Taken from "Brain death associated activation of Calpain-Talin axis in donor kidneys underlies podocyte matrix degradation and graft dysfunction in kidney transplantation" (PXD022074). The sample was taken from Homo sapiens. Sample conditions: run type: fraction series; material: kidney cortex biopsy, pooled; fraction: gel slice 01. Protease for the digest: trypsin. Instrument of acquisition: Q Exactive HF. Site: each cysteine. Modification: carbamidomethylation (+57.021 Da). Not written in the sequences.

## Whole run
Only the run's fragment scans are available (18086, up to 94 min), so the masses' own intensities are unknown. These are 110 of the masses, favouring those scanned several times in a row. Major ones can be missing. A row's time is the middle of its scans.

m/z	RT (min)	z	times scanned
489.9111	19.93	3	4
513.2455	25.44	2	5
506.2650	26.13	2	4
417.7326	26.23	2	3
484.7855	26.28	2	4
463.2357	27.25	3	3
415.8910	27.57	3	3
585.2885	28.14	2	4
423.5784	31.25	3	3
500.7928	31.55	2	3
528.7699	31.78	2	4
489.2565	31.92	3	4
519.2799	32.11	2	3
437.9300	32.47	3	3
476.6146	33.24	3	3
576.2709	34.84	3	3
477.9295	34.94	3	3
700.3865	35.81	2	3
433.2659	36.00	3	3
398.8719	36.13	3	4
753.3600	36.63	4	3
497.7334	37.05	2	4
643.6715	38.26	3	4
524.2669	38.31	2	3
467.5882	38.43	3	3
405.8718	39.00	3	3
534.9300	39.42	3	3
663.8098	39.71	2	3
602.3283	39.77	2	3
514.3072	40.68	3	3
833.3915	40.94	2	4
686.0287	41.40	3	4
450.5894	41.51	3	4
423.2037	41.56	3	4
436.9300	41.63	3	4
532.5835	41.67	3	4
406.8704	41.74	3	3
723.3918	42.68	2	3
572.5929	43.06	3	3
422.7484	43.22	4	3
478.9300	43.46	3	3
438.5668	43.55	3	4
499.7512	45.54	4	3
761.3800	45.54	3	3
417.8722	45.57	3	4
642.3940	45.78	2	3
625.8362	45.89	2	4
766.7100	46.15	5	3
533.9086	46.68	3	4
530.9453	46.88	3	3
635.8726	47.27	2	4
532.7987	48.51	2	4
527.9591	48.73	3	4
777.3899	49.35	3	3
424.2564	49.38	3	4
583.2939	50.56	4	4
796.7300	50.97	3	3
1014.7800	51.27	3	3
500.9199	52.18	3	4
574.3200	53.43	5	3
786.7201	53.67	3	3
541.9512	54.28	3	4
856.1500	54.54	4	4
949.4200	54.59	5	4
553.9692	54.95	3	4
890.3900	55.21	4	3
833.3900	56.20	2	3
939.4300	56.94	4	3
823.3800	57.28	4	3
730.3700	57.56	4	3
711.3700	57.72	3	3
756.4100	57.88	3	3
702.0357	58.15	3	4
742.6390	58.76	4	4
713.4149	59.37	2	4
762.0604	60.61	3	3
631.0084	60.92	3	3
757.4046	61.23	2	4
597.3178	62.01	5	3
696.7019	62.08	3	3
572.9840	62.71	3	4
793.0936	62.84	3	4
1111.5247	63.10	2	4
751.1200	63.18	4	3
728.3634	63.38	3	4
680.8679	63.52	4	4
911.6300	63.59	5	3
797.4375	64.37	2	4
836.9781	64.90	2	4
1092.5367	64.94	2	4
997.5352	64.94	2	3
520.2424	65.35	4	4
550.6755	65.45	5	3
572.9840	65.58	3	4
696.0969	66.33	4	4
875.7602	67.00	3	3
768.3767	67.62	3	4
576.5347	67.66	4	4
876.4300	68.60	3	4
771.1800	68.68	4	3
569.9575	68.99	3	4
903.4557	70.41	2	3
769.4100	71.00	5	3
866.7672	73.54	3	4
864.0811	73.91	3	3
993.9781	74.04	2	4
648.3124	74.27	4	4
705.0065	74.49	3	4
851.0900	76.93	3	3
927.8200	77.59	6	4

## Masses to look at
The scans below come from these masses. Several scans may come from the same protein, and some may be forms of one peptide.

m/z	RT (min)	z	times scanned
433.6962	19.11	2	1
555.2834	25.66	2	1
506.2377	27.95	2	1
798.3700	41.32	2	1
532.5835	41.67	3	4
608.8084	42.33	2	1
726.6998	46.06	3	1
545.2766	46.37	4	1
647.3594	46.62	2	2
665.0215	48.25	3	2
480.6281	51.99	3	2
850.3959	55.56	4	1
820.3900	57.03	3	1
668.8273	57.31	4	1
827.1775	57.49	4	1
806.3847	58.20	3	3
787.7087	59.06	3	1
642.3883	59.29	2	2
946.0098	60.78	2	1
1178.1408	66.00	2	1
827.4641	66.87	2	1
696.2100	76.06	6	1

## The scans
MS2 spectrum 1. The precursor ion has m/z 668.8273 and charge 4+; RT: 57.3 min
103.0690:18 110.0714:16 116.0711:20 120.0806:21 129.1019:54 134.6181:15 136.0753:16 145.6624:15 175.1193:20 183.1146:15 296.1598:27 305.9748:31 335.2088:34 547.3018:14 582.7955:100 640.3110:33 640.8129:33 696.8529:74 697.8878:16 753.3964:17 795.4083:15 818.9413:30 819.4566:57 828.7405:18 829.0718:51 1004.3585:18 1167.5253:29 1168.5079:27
Peak labels:
y(1) +R: 175.1193
y(6)^2+: 335.2088
y(11)^2+: 582.7955
y(12)^2+ +D: 640.3110
y(13)^2+ +L: 696.8529
y(14)^2+ +I: 753.3964
y(22)^3+: 828.7405
imm. H: 110.0714
imm. F: 120.0806
y(12)^2+ iso1: 640.8129
y(22)^3+ iso1: 829.0718
Rank 1: STTCARDFVEILDGGHEDAPLRGR (fairly high)

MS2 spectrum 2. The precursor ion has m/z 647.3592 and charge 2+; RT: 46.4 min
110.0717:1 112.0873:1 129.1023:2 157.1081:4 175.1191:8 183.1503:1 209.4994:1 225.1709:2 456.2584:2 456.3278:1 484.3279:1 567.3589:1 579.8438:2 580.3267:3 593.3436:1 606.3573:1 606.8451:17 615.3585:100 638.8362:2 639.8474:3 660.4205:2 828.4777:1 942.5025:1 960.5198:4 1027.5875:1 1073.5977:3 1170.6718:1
Peak labels:
y(1) +R: 175.1191
b(4): 484.3279
y(1)-H2O: 157.1081
y(8)-CH4SO: 960.5198
b(5)-CH4SO: 567.3589
b(7)-CH4SO: 828.4777
a(4): 456.3278
prec-CH4SO^2+: 615.3585
prec-NH3^2+: 638.8362
imm. R-NH3: 112.0873
Rank 1: RITLM[Oxidation]FNNLR (low)

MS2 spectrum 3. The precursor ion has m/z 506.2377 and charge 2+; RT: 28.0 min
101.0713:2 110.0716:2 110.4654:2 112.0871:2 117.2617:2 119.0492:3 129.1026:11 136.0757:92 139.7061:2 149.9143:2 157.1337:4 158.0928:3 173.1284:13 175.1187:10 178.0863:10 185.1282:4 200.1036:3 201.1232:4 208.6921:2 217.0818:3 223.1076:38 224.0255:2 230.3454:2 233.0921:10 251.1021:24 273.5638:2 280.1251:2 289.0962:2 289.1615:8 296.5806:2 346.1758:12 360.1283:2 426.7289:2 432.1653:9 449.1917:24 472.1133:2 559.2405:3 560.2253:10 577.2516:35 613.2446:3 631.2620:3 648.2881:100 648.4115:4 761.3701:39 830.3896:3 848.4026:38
Peak labels:
y(1) +R: 175.1187
y(3) +GG: 289.1615
y(4) +C: 449.1917
y(5) +Q: 577.2516
y(6) +A: 648.2881
y(7) +I: 761.3701
y(8) +S: 848.4026
b(2) +YS: 251.1021
y(1)-NH3: 158.0928
y(4)-NH3: 432.1653
y(5)-NH3: 560.2253
y(6)-NH3: 631.2620
y(8)-H2O: 830.3896
b(2)-H2O: 233.0921
b(3)-H2O: 346.1758
a(2): 223.1076
internal-IA-CO: 157.1337
internal-SI-CO: 173.1284
internal-IA: 185.1282
internal-AQ: 200.1036
internal-SI: 201.1232
internal-QC: 289.0962
imm. Q: 101.0713
imm. R-NH3: 112.0871
imm. Y: 136.0757
Rank 1: YSIAQCGGR (high)

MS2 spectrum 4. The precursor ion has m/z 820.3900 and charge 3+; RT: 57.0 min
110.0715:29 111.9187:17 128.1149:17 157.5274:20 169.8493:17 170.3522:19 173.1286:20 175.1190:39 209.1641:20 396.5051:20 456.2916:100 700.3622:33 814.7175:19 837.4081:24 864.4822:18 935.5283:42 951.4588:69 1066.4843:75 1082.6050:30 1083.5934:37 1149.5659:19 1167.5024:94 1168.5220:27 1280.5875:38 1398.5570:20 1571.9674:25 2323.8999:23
Peak labels:
y(1) +R: 175.1190
y(4) +APL: 456.2916
y(6) +ED: 700.3622
y(7) +H: 837.4081
y(9) +GG: 951.4588
y(10) +D: 1066.4843
b(10): 1167.5024
b(11) +I: 1280.5875
prec-NH3^3+: 814.7175
imm. H: 110.0715
Rank 1: STTCARDFVEILDGGHEDAPLR (fairly high)

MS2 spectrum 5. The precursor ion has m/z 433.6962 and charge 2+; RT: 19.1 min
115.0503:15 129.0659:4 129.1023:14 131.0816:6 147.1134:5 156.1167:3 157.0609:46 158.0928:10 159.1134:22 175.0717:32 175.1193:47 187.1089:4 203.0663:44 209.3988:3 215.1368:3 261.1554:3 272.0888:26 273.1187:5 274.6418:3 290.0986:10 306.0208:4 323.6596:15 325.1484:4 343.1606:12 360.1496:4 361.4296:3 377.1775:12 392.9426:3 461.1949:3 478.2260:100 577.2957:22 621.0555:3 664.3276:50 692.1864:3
Peak labels:
y(1) +R: 175.1193
y(3) +SD: 377.1775
y(4) +T: 478.2260
y(5) +V: 577.2957
y(6) +S: 664.3276
b(2) +SD: 203.0663
b(3) +S: 290.0986
y(1)-NH3: 158.0928
y(2)-NH3: 273.1187
y(3)-NH3: 360.1496
y(4)-NH3: 461.1949
y(6)-H2O^2+: 323.6596
b(3)-H2O: 272.0888
a(2): 175.0717
internal-SV-CO: 159.1134
internal-SV: 187.1089
Rank 1: SDSVTSDR (high)

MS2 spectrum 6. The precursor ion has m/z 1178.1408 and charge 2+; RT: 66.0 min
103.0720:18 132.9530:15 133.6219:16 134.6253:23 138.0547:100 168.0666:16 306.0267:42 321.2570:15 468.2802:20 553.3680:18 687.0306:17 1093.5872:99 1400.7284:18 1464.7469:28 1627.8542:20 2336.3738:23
Peak labels:
y(10): 1093.5872
y(15): 1627.8542
b(5): 468.2802
Rank 1: SPLLGIFYGSNLPPTIISHSNK (low)

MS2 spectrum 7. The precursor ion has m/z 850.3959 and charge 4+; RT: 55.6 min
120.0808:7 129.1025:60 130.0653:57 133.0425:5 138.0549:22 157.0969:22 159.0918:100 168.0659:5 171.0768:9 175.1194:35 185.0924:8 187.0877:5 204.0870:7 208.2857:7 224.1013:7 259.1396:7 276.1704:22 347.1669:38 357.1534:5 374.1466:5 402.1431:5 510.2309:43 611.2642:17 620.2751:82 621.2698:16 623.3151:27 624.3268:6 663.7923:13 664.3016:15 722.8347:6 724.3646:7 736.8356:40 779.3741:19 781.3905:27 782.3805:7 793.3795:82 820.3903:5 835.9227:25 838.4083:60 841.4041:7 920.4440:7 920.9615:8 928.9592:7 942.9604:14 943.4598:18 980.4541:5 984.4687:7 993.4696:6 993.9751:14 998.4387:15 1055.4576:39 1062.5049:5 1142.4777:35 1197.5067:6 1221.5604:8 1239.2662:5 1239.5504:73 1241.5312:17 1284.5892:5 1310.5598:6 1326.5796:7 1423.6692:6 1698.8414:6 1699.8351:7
Peak labels:
y(1) +R: 175.1194
y(3) +GD: 347.1669
y(4) +Y: 510.2309
y(5) +L: 623.3151
y(6) +T: 724.3646
y(7) +G: 781.3905
y(8) +G: 838.4083
y(9) +C: 998.4387
y(10) +G: 1055.4576
y(11) +S: 1142.4777
y(12) +P: 1239.5504
y(12)^2+: 620.2751
y(13) +S: 1326.5796
y(13)^2+: 663.7923
b(2) +FK: 276.1704
b(13)^2+: 736.8356
b(14)^2+ +I: 793.3795
b(15) +I: 1698.8414
b(16)^2+ +W: 942.9604
y(8)-H2O: 820.3903
y(12)-H2O^2+: 611.2642
b(15)-NH3^2+: 841.4041
b(17)-H2O^2+: 984.4687
internal-SP-CO: 157.0969
internal-SP: 185.0924
internal-PSGC: 402.1431
imm. F: 120.0808
imm. C(cam): 133.0425
imm. W: 159.0918
b(16)^2+ iso1: 943.4598
b(15) iso1: 1699.8351
Rank 1: FKSDSVTSDRGYEIIWTSSPSGCGGTLYGDR (high)

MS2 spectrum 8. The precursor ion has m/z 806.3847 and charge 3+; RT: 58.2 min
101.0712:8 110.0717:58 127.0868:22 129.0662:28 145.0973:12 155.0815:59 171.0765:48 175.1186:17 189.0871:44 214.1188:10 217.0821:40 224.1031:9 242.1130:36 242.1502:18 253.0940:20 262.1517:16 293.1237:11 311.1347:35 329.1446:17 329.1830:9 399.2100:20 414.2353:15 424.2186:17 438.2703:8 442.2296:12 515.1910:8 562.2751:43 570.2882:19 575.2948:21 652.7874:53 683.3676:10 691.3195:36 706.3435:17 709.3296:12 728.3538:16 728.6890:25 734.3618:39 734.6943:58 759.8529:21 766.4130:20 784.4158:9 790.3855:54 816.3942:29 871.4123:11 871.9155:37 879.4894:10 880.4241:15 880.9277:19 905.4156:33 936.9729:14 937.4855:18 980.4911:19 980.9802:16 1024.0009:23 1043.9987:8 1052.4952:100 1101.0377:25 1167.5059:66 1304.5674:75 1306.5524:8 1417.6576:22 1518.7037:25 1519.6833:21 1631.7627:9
Peak labels:
y(1) +R: 175.1186
y(2) +S: 262.1517
y(3) +H: 399.2100
y(4) +Y: 562.2751
y(5) +E: 691.3195
y(6) +V: 790.3855
y(7) +D: 905.4156
y(9) +DF: 1167.5059
y(10) +H: 1304.5674
y(10)^2+: 652.7874
y(11) +I: 1417.6576
y(11)^2+: 709.3296
y(12) +T: 1518.7037
y(12)^2+: 759.8529
y(13)^2+ +L: 816.3942
y(14)^2+ +Q: 880.4241
y(15)^2+ +I: 936.9729
y(16)^2+ +S: 980.4911
y(17)^2+ +S: 1024.0009
y(19)^2+ +PG: 1101.0377
y(19)^3+: 734.3618
b(2) +TD: 217.0821
y(14)-H2O^2+: 871.4123
y(14)-NH3^2+: 871.9155
y(18)-NH3^2+: 1043.9987
a(2): 189.0871
internal-PG-CO: 127.0868
internal-PG: 155.0815
internal-PGS-H2O: 224.1031
internal-PGS: 242.1130
internal-IQ: 242.1502
internal-HD: 253.0940
internal-PGSS: 329.1446
internal-SIQ: 329.1830
internal-PGSSI: 442.2296
internal-HDFD: 515.1910
internal-PGSSIQ: 570.2882
imm. Q: 101.0712
imm. H: 110.0717
y(19)^3+ iso1: 734.6943
y(14)^2+ iso1: 880.9277
Rank 1: TDPGSSIQLTIHDFDVEYHSR (high)

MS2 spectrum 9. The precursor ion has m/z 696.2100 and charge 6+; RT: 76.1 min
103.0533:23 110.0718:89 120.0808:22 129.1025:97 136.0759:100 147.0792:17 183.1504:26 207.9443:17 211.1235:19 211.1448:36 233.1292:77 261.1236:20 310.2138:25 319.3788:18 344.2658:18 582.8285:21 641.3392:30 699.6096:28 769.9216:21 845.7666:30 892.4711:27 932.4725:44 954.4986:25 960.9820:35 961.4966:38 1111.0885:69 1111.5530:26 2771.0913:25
Peak labels:
y(15)^2+: 892.4711
y(16)^2+ +H: 960.9820
b(9): 954.4986
b(11)^2+ +PL: 582.8285
y(1)-H2O: 129.1025
internal-PLV: 310.2138
imm. H: 110.0718
imm. F: 120.0808
imm. Y: 136.0759
Rank 1: LCGPSKPTLPLVIPYSQVWIHFVTNERVEHIGFHAK via the M+2 peak (low)

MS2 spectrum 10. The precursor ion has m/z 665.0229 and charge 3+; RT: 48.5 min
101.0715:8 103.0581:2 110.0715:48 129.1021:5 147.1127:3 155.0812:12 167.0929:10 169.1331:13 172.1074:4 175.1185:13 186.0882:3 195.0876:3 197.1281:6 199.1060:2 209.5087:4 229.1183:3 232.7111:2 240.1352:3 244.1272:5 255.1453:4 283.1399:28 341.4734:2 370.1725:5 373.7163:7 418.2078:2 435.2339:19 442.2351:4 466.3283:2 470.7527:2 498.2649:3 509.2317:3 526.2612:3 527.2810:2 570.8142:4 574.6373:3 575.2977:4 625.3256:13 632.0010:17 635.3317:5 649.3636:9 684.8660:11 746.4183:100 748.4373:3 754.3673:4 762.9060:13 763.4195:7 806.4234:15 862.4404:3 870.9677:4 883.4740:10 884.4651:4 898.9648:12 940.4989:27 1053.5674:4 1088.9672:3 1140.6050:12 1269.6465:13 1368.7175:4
Peak labels:
y(1) +R: 175.1185
y(3) +PY: 435.2339
y(5) +TL: 649.3636
y(6) +P: 746.4183
y(6)^2+: 373.7163
y(7) +H: 883.4740
y(7)^2+: 442.2351
y(8) +G: 940.4989
y(8)^2+: 470.7527
y(10) +SI: 1140.6050
y(10)^2+: 570.8142
y(11) +E: 1269.6465
y(11)^2+: 635.3317
y(12) +V: 1368.7175
y(12)^2+: 684.8660
y(14)^2+ +GV: 762.9060
y(15)^2+ +S: 806.4234
y(17)^2+ +GQ: 898.9648
y(18)^3+ +P: 632.0010
b(2) +VP: 197.1281
b(6): 526.2612
b(7) +V: 625.3256
b(11): 1053.5674
y(3)-NH3: 418.2078
b(6)-NH3: 509.2317
a(2): 169.1331
a(6): 498.2649
internal-PG: 155.0812
internal-GH-CO: 167.0929
internal-GQ: 186.0882
internal-GH: 195.0876
internal-PT: 199.1060
internal-VE: 229.1183
internal-SGV: 244.1272
internal-PGQ: 283.1399
internal-PGQS: 370.1725
imm. Q: 101.0715
imm. H: 110.0715
Rank 1: VPGQSGVVESIGHPTLPYR (high)

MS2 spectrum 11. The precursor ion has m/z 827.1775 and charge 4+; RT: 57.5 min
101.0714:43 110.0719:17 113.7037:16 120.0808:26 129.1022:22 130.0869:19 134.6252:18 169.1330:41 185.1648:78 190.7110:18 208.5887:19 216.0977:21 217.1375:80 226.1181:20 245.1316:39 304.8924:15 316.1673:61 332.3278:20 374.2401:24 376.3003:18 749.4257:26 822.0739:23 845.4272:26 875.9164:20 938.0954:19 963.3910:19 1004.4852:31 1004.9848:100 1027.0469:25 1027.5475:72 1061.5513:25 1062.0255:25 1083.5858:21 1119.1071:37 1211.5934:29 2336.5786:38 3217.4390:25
Peak labels: no ion series assigned
Rank 1: no peptide assigned

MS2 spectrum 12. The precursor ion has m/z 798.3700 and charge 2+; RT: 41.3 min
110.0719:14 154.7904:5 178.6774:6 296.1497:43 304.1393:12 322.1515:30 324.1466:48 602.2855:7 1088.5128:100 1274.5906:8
Peak labels:
y(5): 602.2855
y(9): 1088.5128
y(10) +W: 1274.5906
b(3) +SPH: 322.1515
b(3)-H2O: 304.1393
internal-HW-CO: 296.1497
internal-HW: 324.1466
imm. H: 110.0719
Rank 1: SPHWPQNFPENSR (fairly high)

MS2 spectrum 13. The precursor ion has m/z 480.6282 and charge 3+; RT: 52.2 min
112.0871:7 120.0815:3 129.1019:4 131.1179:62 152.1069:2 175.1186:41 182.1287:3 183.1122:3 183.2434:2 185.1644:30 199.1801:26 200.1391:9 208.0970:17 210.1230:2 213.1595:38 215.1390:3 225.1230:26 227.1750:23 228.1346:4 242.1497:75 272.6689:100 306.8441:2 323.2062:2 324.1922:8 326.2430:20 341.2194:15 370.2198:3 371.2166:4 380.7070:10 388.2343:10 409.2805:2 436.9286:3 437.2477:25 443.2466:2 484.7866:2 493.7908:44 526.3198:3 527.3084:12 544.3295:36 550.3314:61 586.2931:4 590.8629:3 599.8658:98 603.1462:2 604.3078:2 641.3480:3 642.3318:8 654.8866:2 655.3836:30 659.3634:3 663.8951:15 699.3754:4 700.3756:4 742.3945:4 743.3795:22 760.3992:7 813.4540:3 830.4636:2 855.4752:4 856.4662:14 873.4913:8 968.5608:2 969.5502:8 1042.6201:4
Peak labels:
y(1) +R: 175.1186
y(5): 544.3295
y(5)^2+: 272.6689
y(6) +D: 659.3634
y(7) +T: 760.3992
y(7)^2+: 380.7070
y(8) +L: 873.4913
y(8)^2+: 437.2477
y(9)^2+ +L: 493.7908
y(10)^2+ +L: 550.3314
y(11)^2+ +V: 599.8658
y(12)^2+ +Q: 663.8951
b(2) +LQ: 242.1497
b(3) +V: 341.2194
y(3)-NH3: 371.2166
y(5)-NH3: 527.3084
y(6)-H2O: 641.3480
y(6)-NH3: 642.3318
y(7)-H2O: 742.3945
y(7)-NH3: 743.3795
y(8)-H2O: 855.4752
y(8)-NH3: 856.4662
y(9)-H2O: 968.5608
y(9)-NH3: 969.5502
y(9)-H2O^2+: 484.7866
y(11)-H2O^2+: 590.8629
y(12)-H2O^2+: 654.8866
y(12)-NH3^2+: 655.3836
b(2)-NH3: 225.1230
b(3)-H2O: 323.2062
b(3)-NH3: 324.1922
internal-VL-CO: 185.1644
internal-LL-CO: 199.1801
internal-QV-CO: 200.1391
internal-VL: 213.1595
internal-LT: 215.1390
internal-LL: 227.1750
internal-QV: 228.1346
internal-VLL: 326.2430
internal-GVGR: 370.2198
internal-LLTD: 443.2466
imm. R-NH3: 112.0871
Rank 1: LQVLLLTDGVGRR (high)

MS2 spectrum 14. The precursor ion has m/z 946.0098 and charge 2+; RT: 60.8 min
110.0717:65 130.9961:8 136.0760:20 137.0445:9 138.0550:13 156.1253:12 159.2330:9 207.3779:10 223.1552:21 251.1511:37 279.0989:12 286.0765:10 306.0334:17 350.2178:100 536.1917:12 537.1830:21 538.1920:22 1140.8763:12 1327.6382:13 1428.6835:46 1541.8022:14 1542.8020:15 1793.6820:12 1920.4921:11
Peak labels:
y(12): 1327.6382
y(13) +T: 1428.6835
y(14) +L: 1541.8022
b(3) +VIH: 350.2178
internal-IH-CO: 223.1552
internal-IH: 251.1511
imm. H: 110.0717
y(14) iso1: 1542.8020
Rank 1: VIHLTFNTFALEAASTR (low)

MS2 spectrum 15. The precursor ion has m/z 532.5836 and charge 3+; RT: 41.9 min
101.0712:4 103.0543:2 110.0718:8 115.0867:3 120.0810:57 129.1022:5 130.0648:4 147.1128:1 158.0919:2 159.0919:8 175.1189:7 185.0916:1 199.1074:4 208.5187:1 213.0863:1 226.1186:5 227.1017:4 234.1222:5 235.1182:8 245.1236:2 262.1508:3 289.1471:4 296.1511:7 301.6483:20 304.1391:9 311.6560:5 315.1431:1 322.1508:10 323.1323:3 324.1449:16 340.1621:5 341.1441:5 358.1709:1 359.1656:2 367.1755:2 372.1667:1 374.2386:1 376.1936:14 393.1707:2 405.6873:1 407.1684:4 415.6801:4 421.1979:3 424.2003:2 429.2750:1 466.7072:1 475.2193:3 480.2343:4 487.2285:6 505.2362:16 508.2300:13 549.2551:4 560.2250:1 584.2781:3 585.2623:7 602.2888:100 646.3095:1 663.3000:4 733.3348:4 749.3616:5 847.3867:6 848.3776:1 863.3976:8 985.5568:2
Peak labels:
y(1) +R: 175.1189
y(2) +S: 262.1508
y(3) +N: 376.1936
y(4) +E: 505.2362
y(5) +P: 602.2888
y(5)^2+: 301.6483
y(6) +F: 749.3616
y(7) +N: 863.3976
b(2) +SP: 185.0916
b(3) +H: 322.1508
b(4) +W: 508.2300
b(6) +PQ: 733.3348
b(6)^2+: 367.1755
b(7) +N: 847.3867
b(7)^2+: 424.2003
y(1)-NH3: 158.0919
y(2)-NH3: 245.1236
y(3)-NH3: 359.1656
y(4)-H2O: 487.2285
y(5)-H2O: 584.2781
y(5)-NH3: 585.2623
b(3)-H2O: 304.1391
b(6)-H2O^2+: 358.1709
b(7)-NH3^2+: 415.6801
a(4): 480.2343
internal-PE-CO: 199.1074
internal-PQ: 226.1186
internal-PE: 227.1017
internal-PH: 235.1182
internal-HW-CO: 296.1511
internal-PEN-H2O: 323.1323
internal-HW: 324.1449
internal-PQN: 340.1621
internal-PEN: 341.1441
internal-PHW: 421.1979
internal-HWPQ: 549.2551
internal-PHWPQ: 646.3095
imm. Q: 101.0712
imm. H: 110.0718
imm. F: 120.0810
imm. W: 159.0919
Rank 1: SPHWPQNFPENSR (high)

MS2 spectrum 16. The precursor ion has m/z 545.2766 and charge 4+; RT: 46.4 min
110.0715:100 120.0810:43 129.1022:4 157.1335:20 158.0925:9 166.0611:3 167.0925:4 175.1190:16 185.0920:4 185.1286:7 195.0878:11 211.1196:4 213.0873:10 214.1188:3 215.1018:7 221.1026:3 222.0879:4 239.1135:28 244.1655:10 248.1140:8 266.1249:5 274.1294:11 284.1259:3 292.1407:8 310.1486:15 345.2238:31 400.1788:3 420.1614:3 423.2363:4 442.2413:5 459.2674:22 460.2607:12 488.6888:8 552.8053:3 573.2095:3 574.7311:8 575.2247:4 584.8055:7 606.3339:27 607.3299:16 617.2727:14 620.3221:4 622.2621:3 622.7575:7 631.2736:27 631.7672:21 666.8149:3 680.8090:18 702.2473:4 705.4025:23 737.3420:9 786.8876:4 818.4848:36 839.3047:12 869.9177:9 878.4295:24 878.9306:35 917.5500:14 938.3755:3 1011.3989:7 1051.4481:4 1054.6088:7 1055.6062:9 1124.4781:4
Peak labels:
y(1) +R: 175.1190
y(3) +GI: 345.2238
y(4) +N: 459.2674
y(5) +F: 606.3339
y(6) +V: 705.4025
y(7) +I: 818.4848
y(8) +V: 917.5500
y(9) +H: 1054.6088
y(15)^2+: 878.4295
b(2) +LA: 185.1286
b(4) +TH: 423.2363
b(6) +PS: 607.3299
b(10): 1124.4781
b(11)^2+ +H: 631.2736
b(12)^2+ +V: 680.8090
b(13)^2+ +I: 737.3420
b(14)^2+ +V: 786.8876
y(1)-NH3: 158.0925
y(4)-NH3: 442.2413
y(15)-NH3^2+: 869.9177
b(11)-H2O^2+: 622.2621
b(11)-NH3^2+: 622.7575
a(2): 157.1335
internal-PS: 185.0920
internal-TH-CO: 211.1196
internal-TH-H2O: 221.1026
internal-TH: 239.1135
internal-ATH-H2O: 292.1407
internal-ATH: 310.1486
internal-PSCNN: 573.2095
internal-PSCNNE: 702.2473
imm. H: 110.0715
imm. F: 120.0810
y(15)^2+ iso1: 878.9306
y(9) iso1: 1055.6062
Rank 1: LATHPSCNNEHVIVFNGIR (high)

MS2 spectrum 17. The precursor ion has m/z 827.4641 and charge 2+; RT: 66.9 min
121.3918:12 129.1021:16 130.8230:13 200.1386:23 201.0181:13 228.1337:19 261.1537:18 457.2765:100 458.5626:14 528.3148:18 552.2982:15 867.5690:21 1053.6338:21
Peak labels:
y(2) +NK: 261.1537
y(4) +PV: 457.2765
y(5) +A: 528.3148
y(8) +III: 867.5690
y(9) +W: 1053.6338
b(2) +NL: 228.1337
y(1)-H2O: 129.1021
a(2): 200.1386
Rank 1: NLNCVWIIIAPVNK (fairly high)

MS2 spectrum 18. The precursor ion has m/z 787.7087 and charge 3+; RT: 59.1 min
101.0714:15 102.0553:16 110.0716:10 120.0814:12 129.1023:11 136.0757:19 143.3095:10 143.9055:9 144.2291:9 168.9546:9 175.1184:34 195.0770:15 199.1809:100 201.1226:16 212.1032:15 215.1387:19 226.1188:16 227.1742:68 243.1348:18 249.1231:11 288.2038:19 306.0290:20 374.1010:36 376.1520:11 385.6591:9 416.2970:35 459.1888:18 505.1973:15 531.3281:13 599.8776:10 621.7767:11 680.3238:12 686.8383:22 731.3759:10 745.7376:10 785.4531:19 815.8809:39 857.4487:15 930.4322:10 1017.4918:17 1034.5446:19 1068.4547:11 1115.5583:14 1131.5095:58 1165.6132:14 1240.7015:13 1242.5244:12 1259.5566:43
Peak labels:
y(1) +R: 175.1184
y(2) +L: 288.2038
y(3) +K: 416.2970
y(4) +D: 531.3281
y(6) +YY: 857.4487
y(7) +C: 1017.4918
y(8) +N: 1131.5095
y(10)^2+ +IQ: 686.8383
y(12)^2+ +EE: 815.8809
b(2) +IL: 227.1742
b(6): 731.3759
y(9)-NH3^2+: 621.7767
a(2): 199.1809
internal-LE-CO: 215.1387
internal-LE: 243.1348
internal-M[Oxidation]DI: 376.1520
internal-LEM[Oxidation]D: 505.1973
imm. Q: 101.0714
imm. E: 102.0553
imm. Y: 136.0757
Rank 1: ILEM[Oxidation]DIEEIQNCYYDKLR (high)

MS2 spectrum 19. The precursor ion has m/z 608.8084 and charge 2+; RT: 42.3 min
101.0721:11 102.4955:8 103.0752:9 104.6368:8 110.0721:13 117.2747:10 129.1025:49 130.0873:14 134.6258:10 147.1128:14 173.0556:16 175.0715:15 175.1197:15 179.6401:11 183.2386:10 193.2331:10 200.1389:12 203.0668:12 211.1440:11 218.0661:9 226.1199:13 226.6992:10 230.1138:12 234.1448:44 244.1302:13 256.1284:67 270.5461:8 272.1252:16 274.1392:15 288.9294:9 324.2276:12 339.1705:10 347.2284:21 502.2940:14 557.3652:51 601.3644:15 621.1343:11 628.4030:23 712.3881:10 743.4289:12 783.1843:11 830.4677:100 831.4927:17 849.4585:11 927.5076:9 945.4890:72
Peak labels:
y(1) +K: 147.1128
y(2) +S: 234.1448
y(3) +L: 347.2284
y(5) +PI: 557.3652
y(6) +A: 628.4030
y(7) +D: 743.4289
y(8) +S: 830.4677
y(9) +D: 945.4890
b(2) +DG: 173.0556
b(3) +V: 272.1252
y(1)-H2O: 129.1025
y(1)-NH3: 130.0873
a(3): 244.1302
internal-DS-CO: 175.0715
internal-DS: 203.0668
internal-PI: 211.1440
internal-PIL: 324.2276
Rank 1: DGVDSDAPILSK (high)

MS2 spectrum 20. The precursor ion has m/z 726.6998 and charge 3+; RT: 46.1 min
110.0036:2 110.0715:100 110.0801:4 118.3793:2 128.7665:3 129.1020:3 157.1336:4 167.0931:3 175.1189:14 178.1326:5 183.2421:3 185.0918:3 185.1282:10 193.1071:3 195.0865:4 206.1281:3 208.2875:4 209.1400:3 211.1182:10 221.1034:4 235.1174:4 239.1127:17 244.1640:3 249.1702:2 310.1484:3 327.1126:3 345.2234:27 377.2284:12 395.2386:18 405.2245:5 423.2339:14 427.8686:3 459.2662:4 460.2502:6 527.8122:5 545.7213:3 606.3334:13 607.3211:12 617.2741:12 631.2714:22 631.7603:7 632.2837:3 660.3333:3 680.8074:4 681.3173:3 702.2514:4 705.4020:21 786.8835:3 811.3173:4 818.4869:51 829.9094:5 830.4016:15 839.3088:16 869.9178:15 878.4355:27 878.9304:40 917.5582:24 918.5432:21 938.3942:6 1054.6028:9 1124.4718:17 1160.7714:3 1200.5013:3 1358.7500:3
The same neutral mass as scan 16, at another charge and at about the same time. Recurring here: that scan's y(3), y(4), y(5), y(6), y(7), y(8), y(9) and y(15)^2+.
Peak labels:
y(1) +R: 175.1189
y(3) +GI: 345.2234
y(4) +N: 459.2662
y(5) +F: 606.3334
y(6) +V: 705.4020
y(7) +I: 818.4869
y(8) +V: 917.5582
y(9) +H: 1054.6028
y(9)^2+: 527.8122
y(14)^2+: 829.9094
y(15)^2+ +P: 878.4355
b(2) +LA: 185.1282
b(4) +TH: 423.2339
b(6) +PS: 607.3211
b(10): 1124.4718
b(11)^2+ +H: 631.2714
b(12)^2+ +V: 680.8074
b(14)^2+ +IV: 786.8835
y(15)-NH3^2+: 869.9178
b(4)-H2O: 405.2245
a(2): 157.1336
a(4): 395.2386
internal-PS: 185.0918
internal-TH-CO: 211.1182
internal-TH-H2O: 221.1034
internal-HP: 235.1174
internal-TH: 239.1127
internal-ATH: 310.1484
internal-PSCNNE: 702.2514
imm. H: 110.0715
y(15)^2+ iso1: 878.9304
Rank 1: LATHPSCNNEHVIVFNGIR (high)

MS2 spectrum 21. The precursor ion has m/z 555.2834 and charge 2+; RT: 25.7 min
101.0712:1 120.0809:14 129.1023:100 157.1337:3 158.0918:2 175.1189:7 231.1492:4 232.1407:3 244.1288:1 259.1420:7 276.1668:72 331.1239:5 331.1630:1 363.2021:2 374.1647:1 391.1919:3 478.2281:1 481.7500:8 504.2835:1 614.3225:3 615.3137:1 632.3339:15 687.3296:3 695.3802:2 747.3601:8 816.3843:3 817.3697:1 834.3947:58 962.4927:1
Peak labels:
y(1) +R: 175.1189
y(3) +DT: 391.1919
y(4) +I: 504.2835
y(5) +Q: 632.3339
y(6) +D: 747.3601
y(8) +KS: 962.4927
y(8)^2+: 481.7500
b(2) +FK: 276.1668
b(3) +S: 363.2021
b(4) +D: 478.2281
b(7) +QID: 834.3947
y(1)-NH3: 158.0918
y(3)-NH3: 374.1647
y(4)-NH3^2+: 244.1288
y(5)-H2O: 614.3225
y(5)-NH3: 615.3137
b(2)-NH3: 259.1420
b(7)-H2O: 816.3843
b(7)-NH3: 817.3697
internal-SDQ: 331.1239
internal-KSD: 331.1630
imm. Q: 101.0712
imm. F: 120.0809
Rank 1: FKSDQIDTR (high)

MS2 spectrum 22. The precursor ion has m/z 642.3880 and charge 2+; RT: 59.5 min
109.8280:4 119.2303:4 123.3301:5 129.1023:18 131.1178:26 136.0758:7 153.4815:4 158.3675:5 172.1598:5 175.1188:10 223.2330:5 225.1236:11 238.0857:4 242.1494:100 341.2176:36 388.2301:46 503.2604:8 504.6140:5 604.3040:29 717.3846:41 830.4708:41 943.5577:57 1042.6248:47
Relative to scan 13, the neutral mass is about 156.10 Da lighter. Shared peaks include scan 13's b(2), b(3) and y(1). Moved by the same mass: that scan's y(5) to 388.2301 (y(4) here), y(6) to 503.2604 (y(5) here), y(7) to 604.3040 (y(6) here), y(8) to 717.3846 (y(7) here).
Peak labels:
y(1) +R: 175.1188
y(4) +GVG: 388.2301
y(5) +D: 503.2604
y(6) +T: 604.3040
y(7) +L: 717.3846
y(8) +L: 830.4708
y(9) +L: 943.5577
y(10) +V: 1042.6248
b(2) +LQ: 242.1494
b(3) +V: 341.2176
b(2)-NH3: 225.1236
Rank 1: LQVLLLTDGVGR (high)

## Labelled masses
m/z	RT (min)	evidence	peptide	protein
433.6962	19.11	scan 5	SDSVTSDR	CUBN
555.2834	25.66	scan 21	FKSDQIDTR	CUBN
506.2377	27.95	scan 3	YSIAQCGGR	CUBN
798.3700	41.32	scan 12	SPHWPQNFPENSR	CUBN
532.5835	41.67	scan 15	SPHWPQNFPENSR	CUBN
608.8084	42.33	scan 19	DGVDSDAPILSK	CUBN
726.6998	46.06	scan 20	LATHPSCNNEHVIVFNGIR	CUBN
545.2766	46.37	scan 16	LATHPSCNNEHVIVFNGIR	CUBN
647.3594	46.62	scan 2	RITLM[Oxidation]FNNLR (uncertain)	CUBN, if the peptide is right
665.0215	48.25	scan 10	VPGQSGVVESIGHPTLPYR	CUBN
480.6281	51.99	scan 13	LQVLLLTDGVGRR	CUBN
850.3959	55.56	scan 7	FKSDSVTSDRGYEIIWTSSPSGCGGTLYGDR	CUBN
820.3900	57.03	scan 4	STTCARDFVEILDGGHEDAPLR	CUBN
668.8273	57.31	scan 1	STTCARDFVEILDGGHEDAPLRGR	CUBN
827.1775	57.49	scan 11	no label	-
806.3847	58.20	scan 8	TDPGSSIQLTIHDFDVEYHSR	CUBN
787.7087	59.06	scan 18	ILEM[Oxidation]DIEEIQNCYYDKLR	CUBN
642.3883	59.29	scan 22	LQVLLLTDGVGR	CUBN
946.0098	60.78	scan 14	VIHLTFNTFALEAASTR (uncertain)	CUBN, if the peptide is right
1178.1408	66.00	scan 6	SPLLGIFYGSNLPPTIISHSNK (uncertain)	CUBN, if the peptide is right
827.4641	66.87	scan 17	NLNCVWIIIAPVNK	CUBN
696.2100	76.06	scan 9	LCGPSKPTLPLVIPYSQVWIHFVTNERVEHIGFHAK via the M+2 peak (uncertain)	CUBN, if the peptide is right

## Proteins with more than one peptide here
- Scans 1, 3, 4, 5, 7, 8, 10, 12, 13, 15, 16, 17, 18, 19, 20, 21 and 22: 15 peptides of Cubilin (CUBN, O60494). These scans cover residues 1143-1151, 1366-1378, 1423-1443, 1672-1695, 1894-1911, 2284-2295, 2331-2358, 2499-2517, 2818-2830, 3182-3195 and 3489-3519 of its 3623 residues. Scans 2, 6, 9 and 14 may belong here too.